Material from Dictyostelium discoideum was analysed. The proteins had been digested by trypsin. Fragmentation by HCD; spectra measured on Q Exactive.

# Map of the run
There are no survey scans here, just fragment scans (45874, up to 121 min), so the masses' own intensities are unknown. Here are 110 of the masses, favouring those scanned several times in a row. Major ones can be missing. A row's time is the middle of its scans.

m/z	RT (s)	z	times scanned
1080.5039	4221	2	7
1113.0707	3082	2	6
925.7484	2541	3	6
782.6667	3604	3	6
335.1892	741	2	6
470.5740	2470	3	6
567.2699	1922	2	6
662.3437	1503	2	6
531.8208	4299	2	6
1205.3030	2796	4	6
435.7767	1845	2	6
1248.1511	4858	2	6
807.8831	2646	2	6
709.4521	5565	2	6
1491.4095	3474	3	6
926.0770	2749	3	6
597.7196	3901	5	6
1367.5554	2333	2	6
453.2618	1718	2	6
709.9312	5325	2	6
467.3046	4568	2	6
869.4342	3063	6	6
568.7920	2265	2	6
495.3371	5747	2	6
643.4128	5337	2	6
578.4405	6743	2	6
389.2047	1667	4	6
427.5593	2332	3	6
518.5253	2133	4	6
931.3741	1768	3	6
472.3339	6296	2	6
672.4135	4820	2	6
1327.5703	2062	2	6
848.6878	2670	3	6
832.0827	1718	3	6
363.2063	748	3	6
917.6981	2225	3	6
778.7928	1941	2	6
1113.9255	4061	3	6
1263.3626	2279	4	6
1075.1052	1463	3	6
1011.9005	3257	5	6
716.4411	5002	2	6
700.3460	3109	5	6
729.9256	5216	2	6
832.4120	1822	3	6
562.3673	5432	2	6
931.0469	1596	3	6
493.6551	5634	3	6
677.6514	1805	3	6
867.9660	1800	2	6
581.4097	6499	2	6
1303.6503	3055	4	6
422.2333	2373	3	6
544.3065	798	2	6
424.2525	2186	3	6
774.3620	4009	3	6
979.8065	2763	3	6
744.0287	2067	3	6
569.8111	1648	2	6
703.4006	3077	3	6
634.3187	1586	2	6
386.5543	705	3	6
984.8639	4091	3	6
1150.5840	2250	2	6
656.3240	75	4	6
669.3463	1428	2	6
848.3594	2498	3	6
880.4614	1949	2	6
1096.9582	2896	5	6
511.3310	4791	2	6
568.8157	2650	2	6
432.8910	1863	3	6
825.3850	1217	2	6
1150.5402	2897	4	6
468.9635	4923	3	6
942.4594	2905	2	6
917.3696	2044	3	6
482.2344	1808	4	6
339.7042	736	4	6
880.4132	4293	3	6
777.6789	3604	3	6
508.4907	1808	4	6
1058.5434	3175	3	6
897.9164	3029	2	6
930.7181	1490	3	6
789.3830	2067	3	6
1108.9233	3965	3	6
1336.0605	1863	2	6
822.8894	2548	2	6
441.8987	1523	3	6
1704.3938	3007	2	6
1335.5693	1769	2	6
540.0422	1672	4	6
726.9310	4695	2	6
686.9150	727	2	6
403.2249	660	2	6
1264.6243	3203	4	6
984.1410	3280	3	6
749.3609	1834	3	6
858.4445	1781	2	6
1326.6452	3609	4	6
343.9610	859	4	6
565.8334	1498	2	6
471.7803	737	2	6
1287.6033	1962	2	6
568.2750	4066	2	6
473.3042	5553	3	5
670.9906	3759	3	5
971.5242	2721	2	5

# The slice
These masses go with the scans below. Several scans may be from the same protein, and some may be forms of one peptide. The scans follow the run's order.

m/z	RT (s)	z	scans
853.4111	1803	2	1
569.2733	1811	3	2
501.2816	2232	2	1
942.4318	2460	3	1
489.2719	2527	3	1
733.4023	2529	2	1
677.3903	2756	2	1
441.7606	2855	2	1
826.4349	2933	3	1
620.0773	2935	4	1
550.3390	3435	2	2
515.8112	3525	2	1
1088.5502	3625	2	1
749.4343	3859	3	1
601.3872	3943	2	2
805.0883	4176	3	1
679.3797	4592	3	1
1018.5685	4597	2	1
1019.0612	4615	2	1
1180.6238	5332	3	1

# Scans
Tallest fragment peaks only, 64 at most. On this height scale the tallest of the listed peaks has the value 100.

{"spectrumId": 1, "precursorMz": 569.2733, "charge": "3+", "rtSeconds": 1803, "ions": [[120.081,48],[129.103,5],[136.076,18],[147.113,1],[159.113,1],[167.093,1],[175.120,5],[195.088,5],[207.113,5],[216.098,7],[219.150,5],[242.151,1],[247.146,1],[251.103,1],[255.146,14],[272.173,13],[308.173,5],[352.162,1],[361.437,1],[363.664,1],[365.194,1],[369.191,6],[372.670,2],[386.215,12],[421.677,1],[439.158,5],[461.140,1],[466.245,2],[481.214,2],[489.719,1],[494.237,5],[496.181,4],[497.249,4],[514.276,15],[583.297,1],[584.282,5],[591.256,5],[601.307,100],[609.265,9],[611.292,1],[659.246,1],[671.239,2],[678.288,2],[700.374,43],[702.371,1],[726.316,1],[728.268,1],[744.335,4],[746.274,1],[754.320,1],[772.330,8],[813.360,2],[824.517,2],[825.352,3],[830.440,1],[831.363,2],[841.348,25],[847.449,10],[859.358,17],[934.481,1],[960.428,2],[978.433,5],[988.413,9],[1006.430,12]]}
Assigned peaks:
| m/z | ion |
|---|---|
| 175.120 | y1 |
| 272.173 | y2 |
| 386.215 | y3 |
| 514.276 | y4 |
| 601.307 | y5 |
| 700.374 | y6 |
| 847.449 | y7 |
| 934.481 | y8 |
| 308.173 | b3 |
| 365.194 | b4 |
| 494.237 | b5 |
| 609.265 | b6 |
| 772.330 | b7 |
| 859.358 | b8 |
| 1006.430 | b9 |
| 255.146 | y2-NH3 |
| 369.191 | y3-NH3 |
| 497.249 | y4-NH3 |
| 583.297 | y5-H2O |
| 584.282 | y5-NH3 |
| 591.256 | b6-H2O |
| 754.320 | b7-H2O |
| 841.348 | b8-H2O |
| 988.413 | b9-H2O |
| 466.245 | a5 |
| 744.335 | a7 |
| 831.363 | a8 |
| 978.433 | a9 |
| 167.093 | GH-CO internal |
| 195.088 | GH internal |
| 216.098 | SQ internal |
| 219.150 | FV-CO internal |
| 247.146 | FV internal |
| 251.103 | YS internal |
| 439.158 | HGED internal |
| 120.081 | F immonium |
| 136.076 | Y immonium |
Candidate: LGHGEDYSFVSQNPR, near certain, 99%

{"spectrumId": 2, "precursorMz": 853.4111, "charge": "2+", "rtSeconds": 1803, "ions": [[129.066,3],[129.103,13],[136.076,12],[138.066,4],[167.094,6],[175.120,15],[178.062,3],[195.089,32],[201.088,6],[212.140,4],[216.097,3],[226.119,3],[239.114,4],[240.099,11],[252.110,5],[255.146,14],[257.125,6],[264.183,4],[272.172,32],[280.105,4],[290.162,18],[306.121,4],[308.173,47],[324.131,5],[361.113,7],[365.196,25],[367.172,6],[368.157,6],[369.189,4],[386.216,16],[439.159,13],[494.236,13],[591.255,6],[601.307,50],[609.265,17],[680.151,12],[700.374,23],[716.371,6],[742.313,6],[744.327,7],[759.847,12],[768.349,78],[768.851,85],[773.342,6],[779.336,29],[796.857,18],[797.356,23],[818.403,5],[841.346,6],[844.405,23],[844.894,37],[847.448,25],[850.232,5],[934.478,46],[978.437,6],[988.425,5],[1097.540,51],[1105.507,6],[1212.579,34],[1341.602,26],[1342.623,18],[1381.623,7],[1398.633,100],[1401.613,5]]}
The same neutral mass as scan 1, at another charge and at about the same time. Shared peaks include scan 1's b6, y1, y2, y3, y5, y6, y7 and y8.
Assigned peaks:
| m/z | ion |
|---|---|
| 175.120 | y1 |
| 272.172 | y2 |
| 386.216 | y3 |
| 601.307 | y5 |
| 700.374 | y6 |
| 847.448 | y7 |
| 934.478 | y8 |
| 1097.540 | y9 |
| 1212.579 | y10 |
| 1341.602 | y11 |
| 1398.633 | y12 |
| 768.349 | y13^2 |
| 796.857 | y14^2 |
| 308.173 | b3 |
| 365.196 | b4 |
| 494.236 | b5 |
| 609.265 | b6 |
| 1105.507 | b10 |
| 255.146 | y2-NH3 |
| 369.189 | y3-NH3 |
| 290.162 | b3-H2O |
| 591.255 | b6-H2O |
| 841.346 | b8-H2O |
| 988.425 | b9-H2O |
| 844.405 | prec-H2O^2 |
| 844.894 | prec-NH3^2 |
| 167.094 | GH-CO internal |
| 195.089 | GH internal |
| 216.097 | SQ internal |
| 252.110 | GHG internal |
| 306.121 | HGE-H2O internal |
| 324.131 | HGE internal |
| 439.159 | HGED internal |
| 136.076 | Y immonium |
| 768.851 | y13^2 isotope |
| 797.356 | y14^2 isotope |
Candidate: LGHGEDYSFVSQNPR, near certain, 99%

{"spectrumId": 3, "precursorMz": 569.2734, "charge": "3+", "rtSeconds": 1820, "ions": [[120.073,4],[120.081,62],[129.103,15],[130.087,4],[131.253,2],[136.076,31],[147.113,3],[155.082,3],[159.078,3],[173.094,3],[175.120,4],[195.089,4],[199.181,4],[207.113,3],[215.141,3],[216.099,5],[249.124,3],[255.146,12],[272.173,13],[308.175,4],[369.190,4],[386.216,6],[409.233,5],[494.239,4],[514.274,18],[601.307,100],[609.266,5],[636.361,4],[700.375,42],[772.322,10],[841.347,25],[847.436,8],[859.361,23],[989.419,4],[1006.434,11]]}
Same precursor as scan 1 and at about the same time. Recurring here: that scan's b9, y1, y2, y3, y4, y5, y6 and y7.
Assigned peaks:
| m/z | ion |
|---|---|
| 175.120 | y1 |
| 272.173 | y2 |
| 386.216 | y3 |
| 514.274 | y4 |
| 601.307 | y5 |
| 700.375 | y6 |
| 847.436 | y7 |
| 308.175 | b3 |
| 494.239 | b5 |
| 609.266 | b6 |
| 772.322 | b7 |
| 859.361 | b8 |
| 1006.434 | b9 |
| 255.146 | y2-NH3 |
| 369.190 | y3-NH3 |
| 841.347 | b8-H2O |
| 195.089 | GH internal |
| 216.099 | SQ internal |
| 120.081 | F immonium |
| 136.076 | Y immonium |
Candidate: LGHGEDYSFVSQNPR, near certain, 99%

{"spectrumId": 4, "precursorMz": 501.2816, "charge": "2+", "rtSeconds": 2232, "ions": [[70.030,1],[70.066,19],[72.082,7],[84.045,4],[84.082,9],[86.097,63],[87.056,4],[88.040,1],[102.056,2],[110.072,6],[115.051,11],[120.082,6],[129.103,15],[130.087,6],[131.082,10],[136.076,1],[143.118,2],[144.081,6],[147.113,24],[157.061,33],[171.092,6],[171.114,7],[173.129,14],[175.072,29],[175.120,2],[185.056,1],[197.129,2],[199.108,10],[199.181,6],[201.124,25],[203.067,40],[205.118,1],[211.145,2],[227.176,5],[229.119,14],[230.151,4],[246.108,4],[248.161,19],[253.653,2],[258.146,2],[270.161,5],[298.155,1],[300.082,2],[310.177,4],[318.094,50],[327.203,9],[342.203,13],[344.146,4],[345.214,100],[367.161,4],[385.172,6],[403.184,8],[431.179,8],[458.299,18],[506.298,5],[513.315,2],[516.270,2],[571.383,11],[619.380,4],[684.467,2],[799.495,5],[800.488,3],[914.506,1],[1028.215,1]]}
Assigned peaks:
| m/z | ion |
|---|---|
| 147.113 | y1 |
| 248.161 | y2 |
| 345.214 | y3 |
| 458.299 | y4 |
| 571.383 | y5 |
| 684.467 | y6 |
| 799.495 | y7 |
| 203.067 | b2 |
| 318.094 | b3 |
| 431.179 | b4 |
| 129.103 | y1-H2O |
| 130.087 | y1-NH3 |
| 230.151 | y2-H2O |
| 327.203 | y3-H2O |
| 185.056 | b2-H2O |
| 300.082 | b3-H2O |
| 175.072 | a2 |
| 403.184 | a4 |
| 171.114 | PT-CO internal |
| 199.108 | PT internal |
| 199.181 | IL-CO internal |
| 201.124 | DI-CO internal |
| 211.145 | IP internal |
| 227.176 | IL internal |
| 229.119 | DI internal |
| 342.203 | DIL internal |
| 344.146 | DDI internal |
| 70.066 | P immonium |
| 84.082 | K-NH3 immonium |
| 86.097 | L/I immonium |
| 88.040 | D immonium |
Candidate: SDDILIPTK, near certain, 99%

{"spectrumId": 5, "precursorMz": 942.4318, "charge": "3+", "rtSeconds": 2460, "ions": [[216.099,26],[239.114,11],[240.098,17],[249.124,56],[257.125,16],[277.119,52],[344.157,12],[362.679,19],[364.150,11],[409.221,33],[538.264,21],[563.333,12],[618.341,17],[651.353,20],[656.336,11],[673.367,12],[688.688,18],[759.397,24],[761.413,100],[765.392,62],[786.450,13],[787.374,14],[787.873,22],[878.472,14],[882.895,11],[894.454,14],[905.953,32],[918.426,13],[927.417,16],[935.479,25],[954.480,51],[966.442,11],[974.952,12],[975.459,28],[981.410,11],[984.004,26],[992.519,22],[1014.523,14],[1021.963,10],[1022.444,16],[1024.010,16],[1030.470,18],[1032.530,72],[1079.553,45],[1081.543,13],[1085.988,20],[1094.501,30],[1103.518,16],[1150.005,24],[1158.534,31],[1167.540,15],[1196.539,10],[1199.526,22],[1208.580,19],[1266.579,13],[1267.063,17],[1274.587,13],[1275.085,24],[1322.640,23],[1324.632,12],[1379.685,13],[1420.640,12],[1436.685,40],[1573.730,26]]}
Assigned peaks:
| m/z | ion |
|---|---|
| 409.221 | y3 |
| 538.264 | y4 |
| 362.679 | y5^2 |
| 787.873 | y13^2 |
| 918.426 | y15^2 |
| 975.459 | y16^2 |
| 1103.518 | y18^2 |
| 1167.540 | y19^2 |
| 1275.085 | y21^2 |
| 277.119 | b2 |
| 364.150 | b3 |
| 1420.640 | y12-NH3 |
| 966.442 | y16-H2O^2 |
| 1030.470 | y17-H2O^2 |
| 1094.501 | y18-H2O^2 |
| 1158.534 | y19-H2O^2 |
| 1266.579 | y21-NH3^2 |
| 249.124 | a2 |
Candidate: FESQQQQNNFHNNGSNINWESFR, toss-up, 40%

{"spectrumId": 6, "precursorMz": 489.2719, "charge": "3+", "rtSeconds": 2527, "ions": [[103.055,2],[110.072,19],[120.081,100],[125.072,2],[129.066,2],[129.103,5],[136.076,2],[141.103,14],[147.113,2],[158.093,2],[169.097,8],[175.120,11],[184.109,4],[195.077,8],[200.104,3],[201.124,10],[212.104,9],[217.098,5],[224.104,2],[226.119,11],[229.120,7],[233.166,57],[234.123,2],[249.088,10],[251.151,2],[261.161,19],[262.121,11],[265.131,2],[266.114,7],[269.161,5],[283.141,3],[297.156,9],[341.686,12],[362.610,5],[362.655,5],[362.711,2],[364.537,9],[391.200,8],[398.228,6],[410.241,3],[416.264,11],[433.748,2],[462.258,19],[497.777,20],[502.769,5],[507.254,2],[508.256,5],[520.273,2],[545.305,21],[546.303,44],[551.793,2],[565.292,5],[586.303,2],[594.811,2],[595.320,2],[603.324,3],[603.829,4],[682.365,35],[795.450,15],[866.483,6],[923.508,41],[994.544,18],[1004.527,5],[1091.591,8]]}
Assigned peaks:
| m/z | ion |
|---|---|
| 175.120 | y1 |
| 416.264 | y3 |
| 545.305 | y4 |
| 682.365 | y5 |
| 341.686 | y5^2 |
| 795.450 | y6 |
| 398.228 | y6^2 |
| 866.483 | y7 |
| 433.748 | y7^2 |
| 923.508 | y8 |
| 462.258 | y8^2 |
| 994.544 | y9 |
| 497.777 | y9^2 |
| 1091.591 | y10 |
| 546.303 | y10^2 |
| 364.537 | y10^3 |
| 603.324 | y11^2 |
| 261.161 | b2 |
| 158.093 | y1-NH3 |
| 594.811 | y11-NH3^2 |
| 233.166 | a2 |
| 129.066 | AG internal |
| 141.103 | PA-CO internal |
| 169.097 | PA internal |
| 184.109 | NP-CO internal |
| 200.104 | AGA internal |
| 212.104 | NP internal |
| 226.119 | PAG internal |
| 234.123 | FN-CO internal |
| 251.151 | LH internal |
| 262.121 | FN internal |
| 283.141 | NPA internal |
| 297.156 | PAGA internal |
| 410.241 | PAGAL internal |
| 508.256 | LHEQ internal |
| 110.072 | H immonium |
| 120.081 | F immonium |
Candidate: LFNPAGALHEQLR, near certain, 99%

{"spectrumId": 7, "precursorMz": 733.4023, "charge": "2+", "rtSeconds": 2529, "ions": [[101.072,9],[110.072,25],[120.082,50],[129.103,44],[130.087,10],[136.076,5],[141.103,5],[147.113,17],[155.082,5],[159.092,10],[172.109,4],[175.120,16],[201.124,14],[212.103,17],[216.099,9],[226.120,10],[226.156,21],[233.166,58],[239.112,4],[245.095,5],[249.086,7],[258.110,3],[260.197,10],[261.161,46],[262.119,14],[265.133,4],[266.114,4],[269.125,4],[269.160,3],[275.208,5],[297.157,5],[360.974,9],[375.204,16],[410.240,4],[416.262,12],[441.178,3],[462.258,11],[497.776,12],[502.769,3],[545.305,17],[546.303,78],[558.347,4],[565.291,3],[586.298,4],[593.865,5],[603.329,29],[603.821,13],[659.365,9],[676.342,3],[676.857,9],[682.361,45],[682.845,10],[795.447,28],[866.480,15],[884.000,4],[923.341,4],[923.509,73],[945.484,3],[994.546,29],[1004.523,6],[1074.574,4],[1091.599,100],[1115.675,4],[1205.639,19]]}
Same neutral mass as scan 6, in a different charge state and at about the same time. The peaks in common include scan 6's y7, y8, y8^2, y9, y9^2, y10, y10^2 and y11^2.
Assigned peaks:
| m/z | ion |
|---|---|
| 175.120 | y1 |
| 416.262 | y3 |
| 545.305 | y4 |
| 682.361 | y5 |
| 795.447 | y6 |
| 866.480 | y7 |
| 923.509 | y8 |
| 462.258 | y8^2 |
| 994.546 | y9 |
| 497.776 | y9^2 |
| 1091.599 | y10 |
| 546.303 | y10^2 |
| 1205.639 | y11 |
| 603.329 | y11^2 |
| 676.857 | y12^2 |
| 261.161 | b2 |
| 375.204 | b3 |
| 1074.574 | y10-NH3 |
| 233.166 | a2 |
| 212.103 | NP internal |
| 226.120 | PAG internal |
| 258.110 | EQ internal |
| 262.119 | FN internal |
| 297.157 | PAGA internal |
| 410.240 | PAGAL internal |
| 101.072 | Q immonium |
| 110.072 | H immonium |
| 120.082 | F immonium |
Candidate: LFNPAGALHEQLR, near certain, 99%

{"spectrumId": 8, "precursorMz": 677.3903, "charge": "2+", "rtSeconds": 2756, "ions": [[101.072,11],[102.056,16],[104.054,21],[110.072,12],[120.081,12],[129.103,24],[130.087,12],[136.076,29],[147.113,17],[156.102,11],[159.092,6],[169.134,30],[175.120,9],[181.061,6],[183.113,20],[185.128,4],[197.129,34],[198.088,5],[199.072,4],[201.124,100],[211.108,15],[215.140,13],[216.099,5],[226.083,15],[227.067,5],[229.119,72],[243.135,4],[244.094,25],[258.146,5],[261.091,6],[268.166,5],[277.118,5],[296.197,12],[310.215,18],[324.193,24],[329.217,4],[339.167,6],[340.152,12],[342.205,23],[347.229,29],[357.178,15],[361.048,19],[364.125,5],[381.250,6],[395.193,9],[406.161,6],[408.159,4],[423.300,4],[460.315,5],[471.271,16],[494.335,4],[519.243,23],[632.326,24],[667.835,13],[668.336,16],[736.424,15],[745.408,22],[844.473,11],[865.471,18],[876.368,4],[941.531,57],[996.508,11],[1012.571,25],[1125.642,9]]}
Assigned peaks:
| m/z | ion |
|---|---|
| 147.113 | y1 |
| 519.243 | y4 |
| 632.326 | y5 |
| 745.408 | y6 |
| 844.473 | y7 |
| 941.531 | y8 |
| 471.271 | y8^2 |
| 1012.571 | y9 |
| 1125.642 | y10 |
| 229.119 | b2 |
| 342.205 | b3 |
| 129.103 | y1-H2O |
| 130.087 | y1-NH3 |
| 258.146 | y2-H2O |
| 211.108 | b2-H2O |
| 324.193 | b3-H2O |
| 102.056 | a1 |
| 201.124 | a2 |
| 169.134 | PV-CO internal |
| 185.128 | IA internal |
| 197.129 | PV internal |
| 216.099 | NE-CO internal |
| 226.083 | NE-H2O internal |
| 244.094 | NE internal |
| 268.166 | APV internal |
| 310.215 | PVI internal |
| 339.167 | INE-H2O internal |
| 357.178 | INE internal |
| 381.250 | VIAP internal |
| 423.300 | PVII internal |
Candidate: EVIAPVIINEEK, near certain, 99%

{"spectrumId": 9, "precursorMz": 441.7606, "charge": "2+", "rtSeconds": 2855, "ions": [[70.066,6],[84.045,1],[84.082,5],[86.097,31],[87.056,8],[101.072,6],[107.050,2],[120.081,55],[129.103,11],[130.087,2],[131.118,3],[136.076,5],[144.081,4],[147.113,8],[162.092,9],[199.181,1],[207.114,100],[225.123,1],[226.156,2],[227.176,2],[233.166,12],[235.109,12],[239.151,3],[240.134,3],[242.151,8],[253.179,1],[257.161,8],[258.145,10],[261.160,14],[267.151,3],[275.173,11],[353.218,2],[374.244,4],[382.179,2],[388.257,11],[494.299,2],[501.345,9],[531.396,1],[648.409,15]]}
Assigned peaks:
| m/z | ion |
|---|---|
| 147.113 | y1 |
| 275.173 | y2 |
| 388.257 | y3 |
| 501.345 | y4 |
| 648.409 | y5 |
| 235.109 | b2 |
| 382.179 | b3 |
| 129.103 | y1-H2O |
| 130.087 | y1-NH3 |
| 257.161 | y2-H2O |
| 258.145 | y2-NH3 |
| 207.114 | a2 |
| 199.181 | LL-CO internal |
| 227.176 | LL internal |
| 233.166 | FL-CO internal |
| 242.151 | LQ internal |
| 261.160 | FL internal |
| 374.244 | FLL internal |
| 84.045 | Q-NH3 immonium |
| 84.082 | K-NH3 immonium |
| 86.097 | L/I immonium |
| 101.072 | Q immonium |
| 120.081 | F immonium |
Candidate: SFFLLQK, near certain, 99%

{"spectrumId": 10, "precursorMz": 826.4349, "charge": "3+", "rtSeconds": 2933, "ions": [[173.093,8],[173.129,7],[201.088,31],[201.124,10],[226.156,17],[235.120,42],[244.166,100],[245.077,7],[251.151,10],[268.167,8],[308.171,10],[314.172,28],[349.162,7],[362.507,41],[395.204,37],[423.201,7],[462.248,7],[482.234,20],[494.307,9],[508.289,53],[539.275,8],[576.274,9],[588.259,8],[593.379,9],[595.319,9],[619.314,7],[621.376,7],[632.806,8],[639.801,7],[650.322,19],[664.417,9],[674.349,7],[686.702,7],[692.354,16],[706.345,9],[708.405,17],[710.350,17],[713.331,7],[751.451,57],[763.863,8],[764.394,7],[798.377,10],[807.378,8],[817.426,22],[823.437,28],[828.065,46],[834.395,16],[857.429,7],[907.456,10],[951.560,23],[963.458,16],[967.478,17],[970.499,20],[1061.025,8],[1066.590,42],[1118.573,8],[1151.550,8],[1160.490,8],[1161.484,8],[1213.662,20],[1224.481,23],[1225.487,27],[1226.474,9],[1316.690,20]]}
Assigned peaks:
| m/z | ion |
|---|---|
| 244.166 | y2 |
| 494.307 | y4 |
| 593.379 | y5 |
| 664.417 | y6 |
| 751.451 | y7 |
| 951.560 | y9 |
| 1066.590 | y10 |
| 1213.662 | y11 |
| 423.201 | b4 |
| 650.322 | b6 |
| 907.456 | b8 |
| 1151.550 | b10 |
| 576.274 | b10^2 |
| 632.806 | b11^2 |
| 706.345 | b12^2 |
| 763.863 | b13^2 |
| 807.378 | b14^2 |
| 1061.025 | b19^2 |
| 226.156 | y2-H2O |
| 798.377 | b14-H2O^2 |
| 395.204 | a4 |
| 308.171 | AVH internal |
| 349.162 | PHN internal |
| 462.248 | PHNL internal |
Candidate: STPHNLKEEDLFDSISAVHIPK, near certain, 99%

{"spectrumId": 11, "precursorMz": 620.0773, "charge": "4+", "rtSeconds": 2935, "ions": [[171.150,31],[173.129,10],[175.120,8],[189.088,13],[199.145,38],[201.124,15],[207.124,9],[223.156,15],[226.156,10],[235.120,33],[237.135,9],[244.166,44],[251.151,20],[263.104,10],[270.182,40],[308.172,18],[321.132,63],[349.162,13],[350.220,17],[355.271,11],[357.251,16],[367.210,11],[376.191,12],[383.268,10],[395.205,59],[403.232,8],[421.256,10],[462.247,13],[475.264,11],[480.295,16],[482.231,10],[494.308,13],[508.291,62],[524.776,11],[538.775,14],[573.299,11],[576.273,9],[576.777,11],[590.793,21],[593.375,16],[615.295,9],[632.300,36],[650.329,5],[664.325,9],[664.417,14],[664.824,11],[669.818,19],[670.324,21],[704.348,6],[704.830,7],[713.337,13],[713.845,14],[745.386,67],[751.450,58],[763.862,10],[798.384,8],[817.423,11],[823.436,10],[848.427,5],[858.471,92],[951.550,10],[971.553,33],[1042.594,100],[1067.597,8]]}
Same neutral mass as scan 10, in a different charge state and at about the same time. Shared peaks include that scan's b6, b10^2, b13^2, y2, y4, y5, y6 and y7.
Assigned peaks:
| m/z | ion |
|---|---|
| 244.166 | y2 |
| 357.251 | y3 |
| 494.308 | y4 |
| 593.375 | y5 |
| 664.417 | y6 |
| 751.450 | y7 |
| 251.151 | y7^3 |
| 189.088 | b2 |
| 650.329 | b6 |
| 576.273 | b10^2 |
| 763.862 | b13^2 |
| 226.156 | y2-H2O |
| 308.172 | AVH internal |
| 349.162 | PHN internal |
| 350.220 | VHI internal |
| 395.205 | SAVH internal |
| 421.256 | AVHI internal |
| 462.247 | PHNL internal |
| 576.777 | b10^2 isotope |
Candidate: STPHNLKEEDLFDSISAVHIPK, very likely, 90%

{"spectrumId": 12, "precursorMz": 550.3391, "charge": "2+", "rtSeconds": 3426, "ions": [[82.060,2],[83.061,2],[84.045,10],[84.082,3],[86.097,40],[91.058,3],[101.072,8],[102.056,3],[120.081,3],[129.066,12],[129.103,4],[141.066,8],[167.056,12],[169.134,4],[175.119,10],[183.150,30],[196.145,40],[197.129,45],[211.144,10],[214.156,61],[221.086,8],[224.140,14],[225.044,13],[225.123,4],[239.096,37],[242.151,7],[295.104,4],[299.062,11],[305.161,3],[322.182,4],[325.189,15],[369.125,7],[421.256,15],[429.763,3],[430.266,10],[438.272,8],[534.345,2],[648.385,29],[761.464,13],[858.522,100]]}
Assigned peaks:
| m/z | ion |
|---|---|
| 175.119 | y1 |
| 421.256 | y3 |
| 534.345 | y4 |
| 648.385 | y5 |
| 761.464 | y6 |
| 858.522 | y7 |
| 429.763 | y7^2 |
| 242.151 | b2 |
| 305.161 | y2-NH3 |
| 224.140 | b2-H2O |
| 225.123 | b2-NH3 |
| 101.072 | a1 |
| 214.156 | a2 |
| 183.150 | LP-CO internal |
| 211.144 | LP internal |
| 325.189 | PLN internal |
| 438.272 | LPLN internal |
| 84.045 | Q-NH3 immonium |
| 86.097 | L/I immonium |
| 120.081 | F immonium |
Candidate: QLPLNIVFR, near certain, 99%

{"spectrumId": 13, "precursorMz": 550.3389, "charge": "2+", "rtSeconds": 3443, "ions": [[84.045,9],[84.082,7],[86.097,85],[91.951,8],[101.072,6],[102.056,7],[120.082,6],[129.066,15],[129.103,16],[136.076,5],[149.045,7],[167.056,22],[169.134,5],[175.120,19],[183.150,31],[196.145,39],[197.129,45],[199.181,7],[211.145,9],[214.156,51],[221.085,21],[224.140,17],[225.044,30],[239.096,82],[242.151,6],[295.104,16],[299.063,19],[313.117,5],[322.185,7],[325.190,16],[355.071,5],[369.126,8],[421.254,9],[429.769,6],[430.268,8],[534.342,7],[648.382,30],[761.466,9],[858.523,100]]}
Same precursor as scan 12 and at about the same time. Shared peaks include scan 12's b2, y1, y3, y4, y5, y6, y7 and y7^2.
Assigned peaks:
| m/z | ion |
|---|---|
| 175.120 | y1 |
| 322.185 | y2 |
| 421.254 | y3 |
| 534.342 | y4 |
| 648.382 | y5 |
| 761.466 | y6 |
| 858.523 | y7 |
| 429.769 | y7^2 |
| 242.151 | b2 |
| 224.140 | b2-H2O |
| 101.072 | a1 |
| 214.156 | a2 |
| 183.150 | LP-CO internal |
| 211.145 | LP internal |
| 325.190 | PLN internal |
| 84.045 | Q-NH3 immonium |
| 86.097 | L/I immonium |
| 120.082 | F immonium |
Candidate: QLPLNIVFR, near certain, 99%

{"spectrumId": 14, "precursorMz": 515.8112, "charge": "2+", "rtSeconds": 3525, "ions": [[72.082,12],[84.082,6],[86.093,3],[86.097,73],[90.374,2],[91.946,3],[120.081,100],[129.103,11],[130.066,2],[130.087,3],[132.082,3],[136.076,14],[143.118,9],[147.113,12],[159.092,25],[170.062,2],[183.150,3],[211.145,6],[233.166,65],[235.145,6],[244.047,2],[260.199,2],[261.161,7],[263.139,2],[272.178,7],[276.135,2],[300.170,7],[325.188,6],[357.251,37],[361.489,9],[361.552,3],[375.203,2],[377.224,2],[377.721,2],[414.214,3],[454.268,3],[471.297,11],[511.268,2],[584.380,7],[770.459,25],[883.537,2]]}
Assigned peaks:
| m/z | ion |
|---|---|
| 147.113 | y1 |
| 260.199 | y2 |
| 357.251 | y3 |
| 471.297 | y4 |
| 584.380 | y5 |
| 770.459 | y6 |
| 883.537 | y7 |
| 261.161 | b2 |
| 129.103 | y1-H2O |
| 130.087 | y1-NH3 |
| 454.268 | y4-NH3 |
| 377.224 | y6-NH3^2 |
| 233.166 | a2 |
| 183.150 | PL-CO internal |
| 211.145 | PL internal |
| 272.178 | IW-CO internal |
| 300.170 | IW internal |
| 325.188 | LNP internal |
| 414.214 | WLN internal |
| 511.268 | WLNP internal |
| 84.082 | K-NH3 immonium |
| 86.097 | L/I immonium |
| 120.081 | F immonium |
| 159.092 | W immonium |
Candidate: FIWLNPLK, near certain, 99%

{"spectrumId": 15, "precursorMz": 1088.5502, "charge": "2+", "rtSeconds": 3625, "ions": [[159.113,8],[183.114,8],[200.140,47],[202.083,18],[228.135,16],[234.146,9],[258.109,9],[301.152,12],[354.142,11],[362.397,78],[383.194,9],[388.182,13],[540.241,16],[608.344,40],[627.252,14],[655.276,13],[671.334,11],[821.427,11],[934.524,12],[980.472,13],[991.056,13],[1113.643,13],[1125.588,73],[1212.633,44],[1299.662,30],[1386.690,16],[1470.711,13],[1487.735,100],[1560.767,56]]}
Assigned peaks:
| m/z | ion |
|---|---|
| 608.344 | y5 |
| 1125.588 | y10 |
| 1212.633 | y11 |
| 1299.662 | y12 |
| 1386.690 | y13 |
| 1487.735 | y14 |
| 301.152 | b3 |
| 388.182 | b4 |
| 1470.711 | y14-NH3 |
| 671.334 | b7-H2O |
| 159.113 | a2 |
| 202.083 | NS internal |
Candidate: SVNSSTITSSSPFSSVSNFIK, very likely, 90%

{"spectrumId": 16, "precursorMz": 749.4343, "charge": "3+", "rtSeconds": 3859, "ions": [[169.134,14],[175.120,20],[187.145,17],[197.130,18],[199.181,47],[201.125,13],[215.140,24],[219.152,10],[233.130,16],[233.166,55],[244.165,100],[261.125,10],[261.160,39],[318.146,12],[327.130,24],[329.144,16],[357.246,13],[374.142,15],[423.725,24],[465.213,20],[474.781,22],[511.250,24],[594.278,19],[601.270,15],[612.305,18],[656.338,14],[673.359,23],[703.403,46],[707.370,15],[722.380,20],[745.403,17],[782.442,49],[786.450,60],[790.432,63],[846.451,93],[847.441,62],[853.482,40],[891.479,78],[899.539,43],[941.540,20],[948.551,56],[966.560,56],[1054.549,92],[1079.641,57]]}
Assigned peaks:
| m/z | ion |
|---|---|
| 244.165 | y2 |
| 357.246 | y3 |
| 703.403 | y7 |
| 790.432 | y8 |
| 891.479 | y9 |
| 1054.549 | y10 |
| 966.560 | b9 |
| 1079.641 | b10 |
| 169.134 | b3-H2O^2 |
| 948.551 | b9-H2O |
| 474.781 | b9-H2O^2 |
| 199.181 | a2 |
| 187.145 | TL-CO internal |
| 197.130 | TL-H2O internal |
| 201.125 | SL internal |
| 215.140 | TL internal |
| 327.130 | PND internal |
| 511.250 | PNDLA internal |
Candidate: LIKPNDLATLIYTSGTTSLPK, very likely, 90%

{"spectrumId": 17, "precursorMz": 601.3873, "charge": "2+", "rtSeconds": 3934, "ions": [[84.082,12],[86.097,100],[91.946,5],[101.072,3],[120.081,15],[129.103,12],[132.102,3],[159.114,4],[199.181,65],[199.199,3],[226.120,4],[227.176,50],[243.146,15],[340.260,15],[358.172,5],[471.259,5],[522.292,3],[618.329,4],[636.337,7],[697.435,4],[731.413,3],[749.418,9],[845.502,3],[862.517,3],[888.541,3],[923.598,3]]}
Assigned peaks:
| m/z | ion |
|---|---|
| 132.102 | y1 |
| 522.292 | y4 |
| 636.337 | y5 |
| 749.418 | y6 |
| 227.176 | b2 |
| 340.260 | b3 |
| 923.598 | b8 |
| 618.329 | y5-H2O |
| 731.413 | y6-H2O |
| 199.181 | a2 |
| 243.146 | NK internal |
| 358.172 | NKD internal |
| 471.259 | INKD internal |
| 84.082 | K-NH3 immonium |
| 86.097 | L/I immonium |
| 120.081 | F immonium |
Candidate: IILLINKDFI, near certain, 99%

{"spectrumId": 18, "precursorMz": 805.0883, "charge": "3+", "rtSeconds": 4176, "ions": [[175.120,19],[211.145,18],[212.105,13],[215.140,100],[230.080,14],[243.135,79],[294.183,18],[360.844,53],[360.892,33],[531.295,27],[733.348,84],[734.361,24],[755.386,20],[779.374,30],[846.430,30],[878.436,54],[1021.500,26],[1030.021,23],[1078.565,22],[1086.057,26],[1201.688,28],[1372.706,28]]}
Assigned peaks:
| m/z | ion |
|---|---|
| 175.120 | y1 |
| 531.295 | y4 |
| 733.348 | y6 |
| 846.430 | y7 |
| 1372.706 | y12 |
| 755.386 | y13^2 |
| 1086.057 | y19^2 |
| 243.135 | b2 |
| 215.140 | a2 |
Candidate: LEINGTLYHGLLDQLSDLQDR, very likely, 90%

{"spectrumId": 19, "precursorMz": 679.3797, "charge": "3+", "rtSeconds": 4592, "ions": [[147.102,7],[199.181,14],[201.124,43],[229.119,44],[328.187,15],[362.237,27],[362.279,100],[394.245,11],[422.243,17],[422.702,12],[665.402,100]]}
Assigned peaks:
| m/z | ion |
|---|---|
| 665.402 | y6 |
| 229.119 | b2 |
| 328.187 | b3 |
| 201.124 | a2 |
| 422.243 | NLPP internal |
Candidate: DLVLLGEGFEANLPPNLPK, toss-up, 60%

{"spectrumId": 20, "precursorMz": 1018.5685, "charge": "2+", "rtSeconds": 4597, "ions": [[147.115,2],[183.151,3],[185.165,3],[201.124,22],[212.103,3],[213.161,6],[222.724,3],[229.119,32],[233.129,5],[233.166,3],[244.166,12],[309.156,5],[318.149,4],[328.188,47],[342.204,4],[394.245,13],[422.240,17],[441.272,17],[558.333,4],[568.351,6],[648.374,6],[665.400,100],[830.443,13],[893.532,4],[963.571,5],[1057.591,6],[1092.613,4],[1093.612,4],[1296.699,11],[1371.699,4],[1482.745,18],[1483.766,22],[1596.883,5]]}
Assigned peaks:
| m/z | ion |
|---|---|
| 147.115 | y1 |
| 244.166 | y2 |
| 568.351 | y5 |
| 665.400 | y6 |
| 963.571 | y9 |
| 1092.613 | y10 |
| 1296.699 | y12 |
| 1482.745 | y14 |
| 229.119 | b2 |
| 328.188 | b3 |
| 441.272 | b4 |
| 1371.699 | b13 |
| 648.374 | y6-NH3 |
| 201.124 | a2 |
| 185.165 | LV-CO internal |
| 212.103 | PN internal |
| 213.161 | LV internal |
| 309.156 | PPN internal |
| 422.240 | NLPP internal |
| 1093.612 | y10 isotope |
Candidate: DLVLLGEGFEANLPPNLPK, near certain, 99%

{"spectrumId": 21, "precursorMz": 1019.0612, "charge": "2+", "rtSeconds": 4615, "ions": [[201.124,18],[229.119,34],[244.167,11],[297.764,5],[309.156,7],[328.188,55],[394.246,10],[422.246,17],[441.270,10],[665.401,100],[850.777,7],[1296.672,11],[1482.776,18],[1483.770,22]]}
Assigned peaks:
| m/z | ion |
|---|---|
| 244.167 | y2 |
| 665.401 | y6 |
| 1482.776 | y14 |
| 229.119 | b2 |
| 328.188 | b3 |
| 441.270 | b4 |
| 201.124 | a2 |
| 309.156 | PPN internal |
| 1483.770 | y14 isotope |
Candidate: DLVLLGEGFEANLPPNLPK as its M+1 isotope, likely, 80% or DLVLLGEGFEAN[Deamidated]LPPNLPK, long shot, 10%
The extra dalton could be deamidation or an isotope peak.

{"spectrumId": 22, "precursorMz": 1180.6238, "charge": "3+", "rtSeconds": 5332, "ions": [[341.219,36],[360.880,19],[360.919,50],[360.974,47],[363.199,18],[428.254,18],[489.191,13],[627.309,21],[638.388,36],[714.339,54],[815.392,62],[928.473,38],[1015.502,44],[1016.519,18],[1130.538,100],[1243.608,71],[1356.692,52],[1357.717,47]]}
Assigned peaks:
| m/z | ion |
|---|---|
| 363.199 | y3 |
| 627.309 | y5 |
| 714.339 | y6 |
| 815.392 | y7 |
| 928.473 | y8 |
| 1015.502 | y9 |
| 1130.538 | y10 |
| 1243.608 | y11 |
| 1356.692 | y12 |
| 341.219 | b3 |
| 428.254 | b4 |
| 638.388 | b6 |
Candidate: NILSPIPQPLDQFSSASSTSLLIDSLTSTYSTR, very likely, 90%

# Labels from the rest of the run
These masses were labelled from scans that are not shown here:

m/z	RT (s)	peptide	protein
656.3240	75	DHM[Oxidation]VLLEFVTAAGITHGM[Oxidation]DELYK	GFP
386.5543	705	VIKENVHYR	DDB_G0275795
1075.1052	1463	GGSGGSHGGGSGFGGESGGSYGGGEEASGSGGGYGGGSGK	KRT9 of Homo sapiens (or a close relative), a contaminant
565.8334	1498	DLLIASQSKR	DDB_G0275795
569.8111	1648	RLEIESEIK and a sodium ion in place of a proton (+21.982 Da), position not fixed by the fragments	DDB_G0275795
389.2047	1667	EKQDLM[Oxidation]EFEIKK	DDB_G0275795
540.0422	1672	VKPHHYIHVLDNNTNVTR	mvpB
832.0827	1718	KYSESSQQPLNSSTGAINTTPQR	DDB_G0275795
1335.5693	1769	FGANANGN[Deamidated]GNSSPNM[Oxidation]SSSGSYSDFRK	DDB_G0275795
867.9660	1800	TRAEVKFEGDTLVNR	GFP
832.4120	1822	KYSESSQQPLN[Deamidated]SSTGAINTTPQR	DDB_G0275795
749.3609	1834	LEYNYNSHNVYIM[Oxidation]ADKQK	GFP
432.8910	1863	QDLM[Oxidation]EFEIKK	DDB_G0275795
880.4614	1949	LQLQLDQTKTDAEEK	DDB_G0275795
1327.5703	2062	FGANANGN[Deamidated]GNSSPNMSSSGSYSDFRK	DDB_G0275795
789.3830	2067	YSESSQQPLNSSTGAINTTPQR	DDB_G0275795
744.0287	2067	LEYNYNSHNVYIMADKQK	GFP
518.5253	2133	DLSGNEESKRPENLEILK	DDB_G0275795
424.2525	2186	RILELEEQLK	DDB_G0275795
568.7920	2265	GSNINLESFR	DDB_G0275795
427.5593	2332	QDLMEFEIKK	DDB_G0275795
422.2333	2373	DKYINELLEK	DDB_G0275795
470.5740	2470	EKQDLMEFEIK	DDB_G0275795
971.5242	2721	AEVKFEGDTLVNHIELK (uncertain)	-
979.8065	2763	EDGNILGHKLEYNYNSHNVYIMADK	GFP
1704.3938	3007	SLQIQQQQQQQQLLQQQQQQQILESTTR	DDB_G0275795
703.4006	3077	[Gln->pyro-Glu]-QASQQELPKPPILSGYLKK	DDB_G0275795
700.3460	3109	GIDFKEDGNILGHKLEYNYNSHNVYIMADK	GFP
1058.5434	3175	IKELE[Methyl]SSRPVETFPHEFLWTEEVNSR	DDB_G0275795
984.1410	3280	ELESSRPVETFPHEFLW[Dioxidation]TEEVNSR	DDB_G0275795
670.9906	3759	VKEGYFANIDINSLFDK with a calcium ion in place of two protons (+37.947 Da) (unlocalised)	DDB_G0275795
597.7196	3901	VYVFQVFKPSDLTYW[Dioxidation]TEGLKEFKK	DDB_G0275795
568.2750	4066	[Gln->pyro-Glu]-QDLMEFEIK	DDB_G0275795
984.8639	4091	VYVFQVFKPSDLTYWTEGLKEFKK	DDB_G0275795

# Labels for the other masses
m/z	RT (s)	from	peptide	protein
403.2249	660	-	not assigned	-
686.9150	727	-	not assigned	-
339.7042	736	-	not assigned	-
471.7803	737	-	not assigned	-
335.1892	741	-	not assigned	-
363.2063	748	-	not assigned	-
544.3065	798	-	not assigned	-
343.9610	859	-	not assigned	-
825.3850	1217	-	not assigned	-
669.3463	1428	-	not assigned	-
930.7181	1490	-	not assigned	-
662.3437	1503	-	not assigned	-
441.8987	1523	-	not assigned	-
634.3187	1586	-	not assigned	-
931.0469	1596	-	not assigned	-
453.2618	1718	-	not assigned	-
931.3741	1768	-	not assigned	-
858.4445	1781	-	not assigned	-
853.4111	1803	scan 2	LGHGEDYSFVSQNPR	Regulator of chromosome condensation domain-containing protein (Q54SA3)
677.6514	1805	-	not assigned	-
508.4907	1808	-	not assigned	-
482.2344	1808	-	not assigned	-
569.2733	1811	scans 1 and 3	LGHGEDYSFVSQNPR	Regulator of chromosome condensation domain-containing protein (Q54SA3)
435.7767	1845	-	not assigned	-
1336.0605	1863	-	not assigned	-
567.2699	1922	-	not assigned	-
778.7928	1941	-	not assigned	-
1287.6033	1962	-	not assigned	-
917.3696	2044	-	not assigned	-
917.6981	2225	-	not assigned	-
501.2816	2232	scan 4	SDDILIPTK	Regulator of chromosome condensation domain-containing protein (Q54SA3)
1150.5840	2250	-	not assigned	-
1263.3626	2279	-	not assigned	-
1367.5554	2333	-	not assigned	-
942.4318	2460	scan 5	FESQQQQNNFHNNGSNINWESFR (only a guess)	-
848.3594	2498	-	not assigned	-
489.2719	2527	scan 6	LFNPAGALHEQLR	Regulator of chromosome condensation domain-containing protein (Q54SA3)
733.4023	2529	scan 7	LFNPAGALHEQLR	Regulator of chromosome condensation domain-containing protein (Q54SA3)
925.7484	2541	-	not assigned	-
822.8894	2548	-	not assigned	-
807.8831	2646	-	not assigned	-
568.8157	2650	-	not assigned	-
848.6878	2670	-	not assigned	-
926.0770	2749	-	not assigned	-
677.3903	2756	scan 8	EVIAPVIINEEK	AMP-dependent synthetase/ligase domain-containing protein (Q55CD5)
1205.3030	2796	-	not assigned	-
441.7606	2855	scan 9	SFFLLQK	Regulator of chromosome condensation domain-containing protein (Q54SA3)
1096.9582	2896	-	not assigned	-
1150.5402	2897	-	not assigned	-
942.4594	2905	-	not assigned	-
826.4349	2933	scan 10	STPHNLKEEDLFDSISAVHIPK	Regulator of chromosome condensation domain-containing protein (Q54SA3)
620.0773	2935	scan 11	STPHNLKEEDLFDSISAVHIPK	Regulator of chromosome condensation domain-containing protein (Q54SA3)
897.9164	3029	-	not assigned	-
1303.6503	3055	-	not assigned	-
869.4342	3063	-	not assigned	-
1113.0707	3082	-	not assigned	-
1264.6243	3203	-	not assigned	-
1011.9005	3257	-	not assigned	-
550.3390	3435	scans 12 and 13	QLPLNIVFR	Regulator of chromosome condensation domain-containing protein (Q54SA3)
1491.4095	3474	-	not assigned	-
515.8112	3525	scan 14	FIWLNPLK	Regulator of chromosome condensation domain-containing protein (Q54SA3)
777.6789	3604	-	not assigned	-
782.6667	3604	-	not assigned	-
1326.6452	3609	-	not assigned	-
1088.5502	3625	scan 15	SVNSSTITSSSPFSSVSNFIK	Regulator of chromosome condensation domain-containing protein (Q54SA3)
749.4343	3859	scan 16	LIKPNDLATLIYTSGTTSLPK	AMP-dependent synthetase/ligase domain-containing protein (Q55CD5)
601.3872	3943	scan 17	IILLINKDFI	Regulator of chromosome condensation domain-containing protein (Q54SA3)
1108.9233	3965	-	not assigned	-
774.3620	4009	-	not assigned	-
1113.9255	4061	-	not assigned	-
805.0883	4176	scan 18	LEINGTLYHGLLDQLSDLQDR	Regulator of chromosome condensation domain-containing protein (Q54SA3)
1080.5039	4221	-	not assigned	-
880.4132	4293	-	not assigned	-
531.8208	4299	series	likely an ethoxylated polymer, in a series with steps of C2H4O	-
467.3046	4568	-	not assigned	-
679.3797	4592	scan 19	DLVLLGEGFEANLPPNLPK (uncertain)	Regulator of chromosome condensation domain-containing protein (Q54SA3), if the peptide is right
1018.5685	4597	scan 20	DLVLLGEGFEANLPPNLPK	Regulator of chromosome condensation domain-containing protein (Q54SA3)
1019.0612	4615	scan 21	DLVLLGEGFEANLPPNLPK as its M+1 isotope (uncertain)	Regulator of chromosome condensation domain-containing protein (Q54SA3)
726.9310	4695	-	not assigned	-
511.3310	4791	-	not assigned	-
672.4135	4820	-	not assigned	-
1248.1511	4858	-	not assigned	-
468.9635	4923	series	likely an ethoxylated polymer, in a series with steps of C2H4O	-
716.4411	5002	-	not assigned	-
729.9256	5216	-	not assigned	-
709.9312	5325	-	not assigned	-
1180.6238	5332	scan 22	NILSPIPQPLDQFSSASSTSLLIDSLTSTYSTR	Regulator of chromosome condensation domain-containing protein (Q54SA3)
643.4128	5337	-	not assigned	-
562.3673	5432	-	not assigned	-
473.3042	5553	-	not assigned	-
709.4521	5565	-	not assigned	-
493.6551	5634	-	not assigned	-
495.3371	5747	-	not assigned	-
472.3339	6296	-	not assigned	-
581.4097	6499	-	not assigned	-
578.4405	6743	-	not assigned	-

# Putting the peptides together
- Scans 1, 2, 3, 4, 6, 7, 9, 10, 11, 12, 13, 14, 15, 17, 18, 20, 21 and 22: 12 peptides of Regulator of chromosome condensation domain-containing protein (DDB_G0282575, Q54SA3). These scans cover residues 174-206, 233-253, 401-415, 519-535, 764-770, 927-947, 951-969, 994-1006, 1109-1117, 1159-1180 and 1185-1194 of its 1194 residues. Scan 19 may belong here too.
- Scans 8 and 16: 2 peptides of AMP-dependent synthetase/ligase domain-containing protein (DDB_G0270106, Q55CD5). These scans cover residues 281-301 and 747-758 of its 974 residues.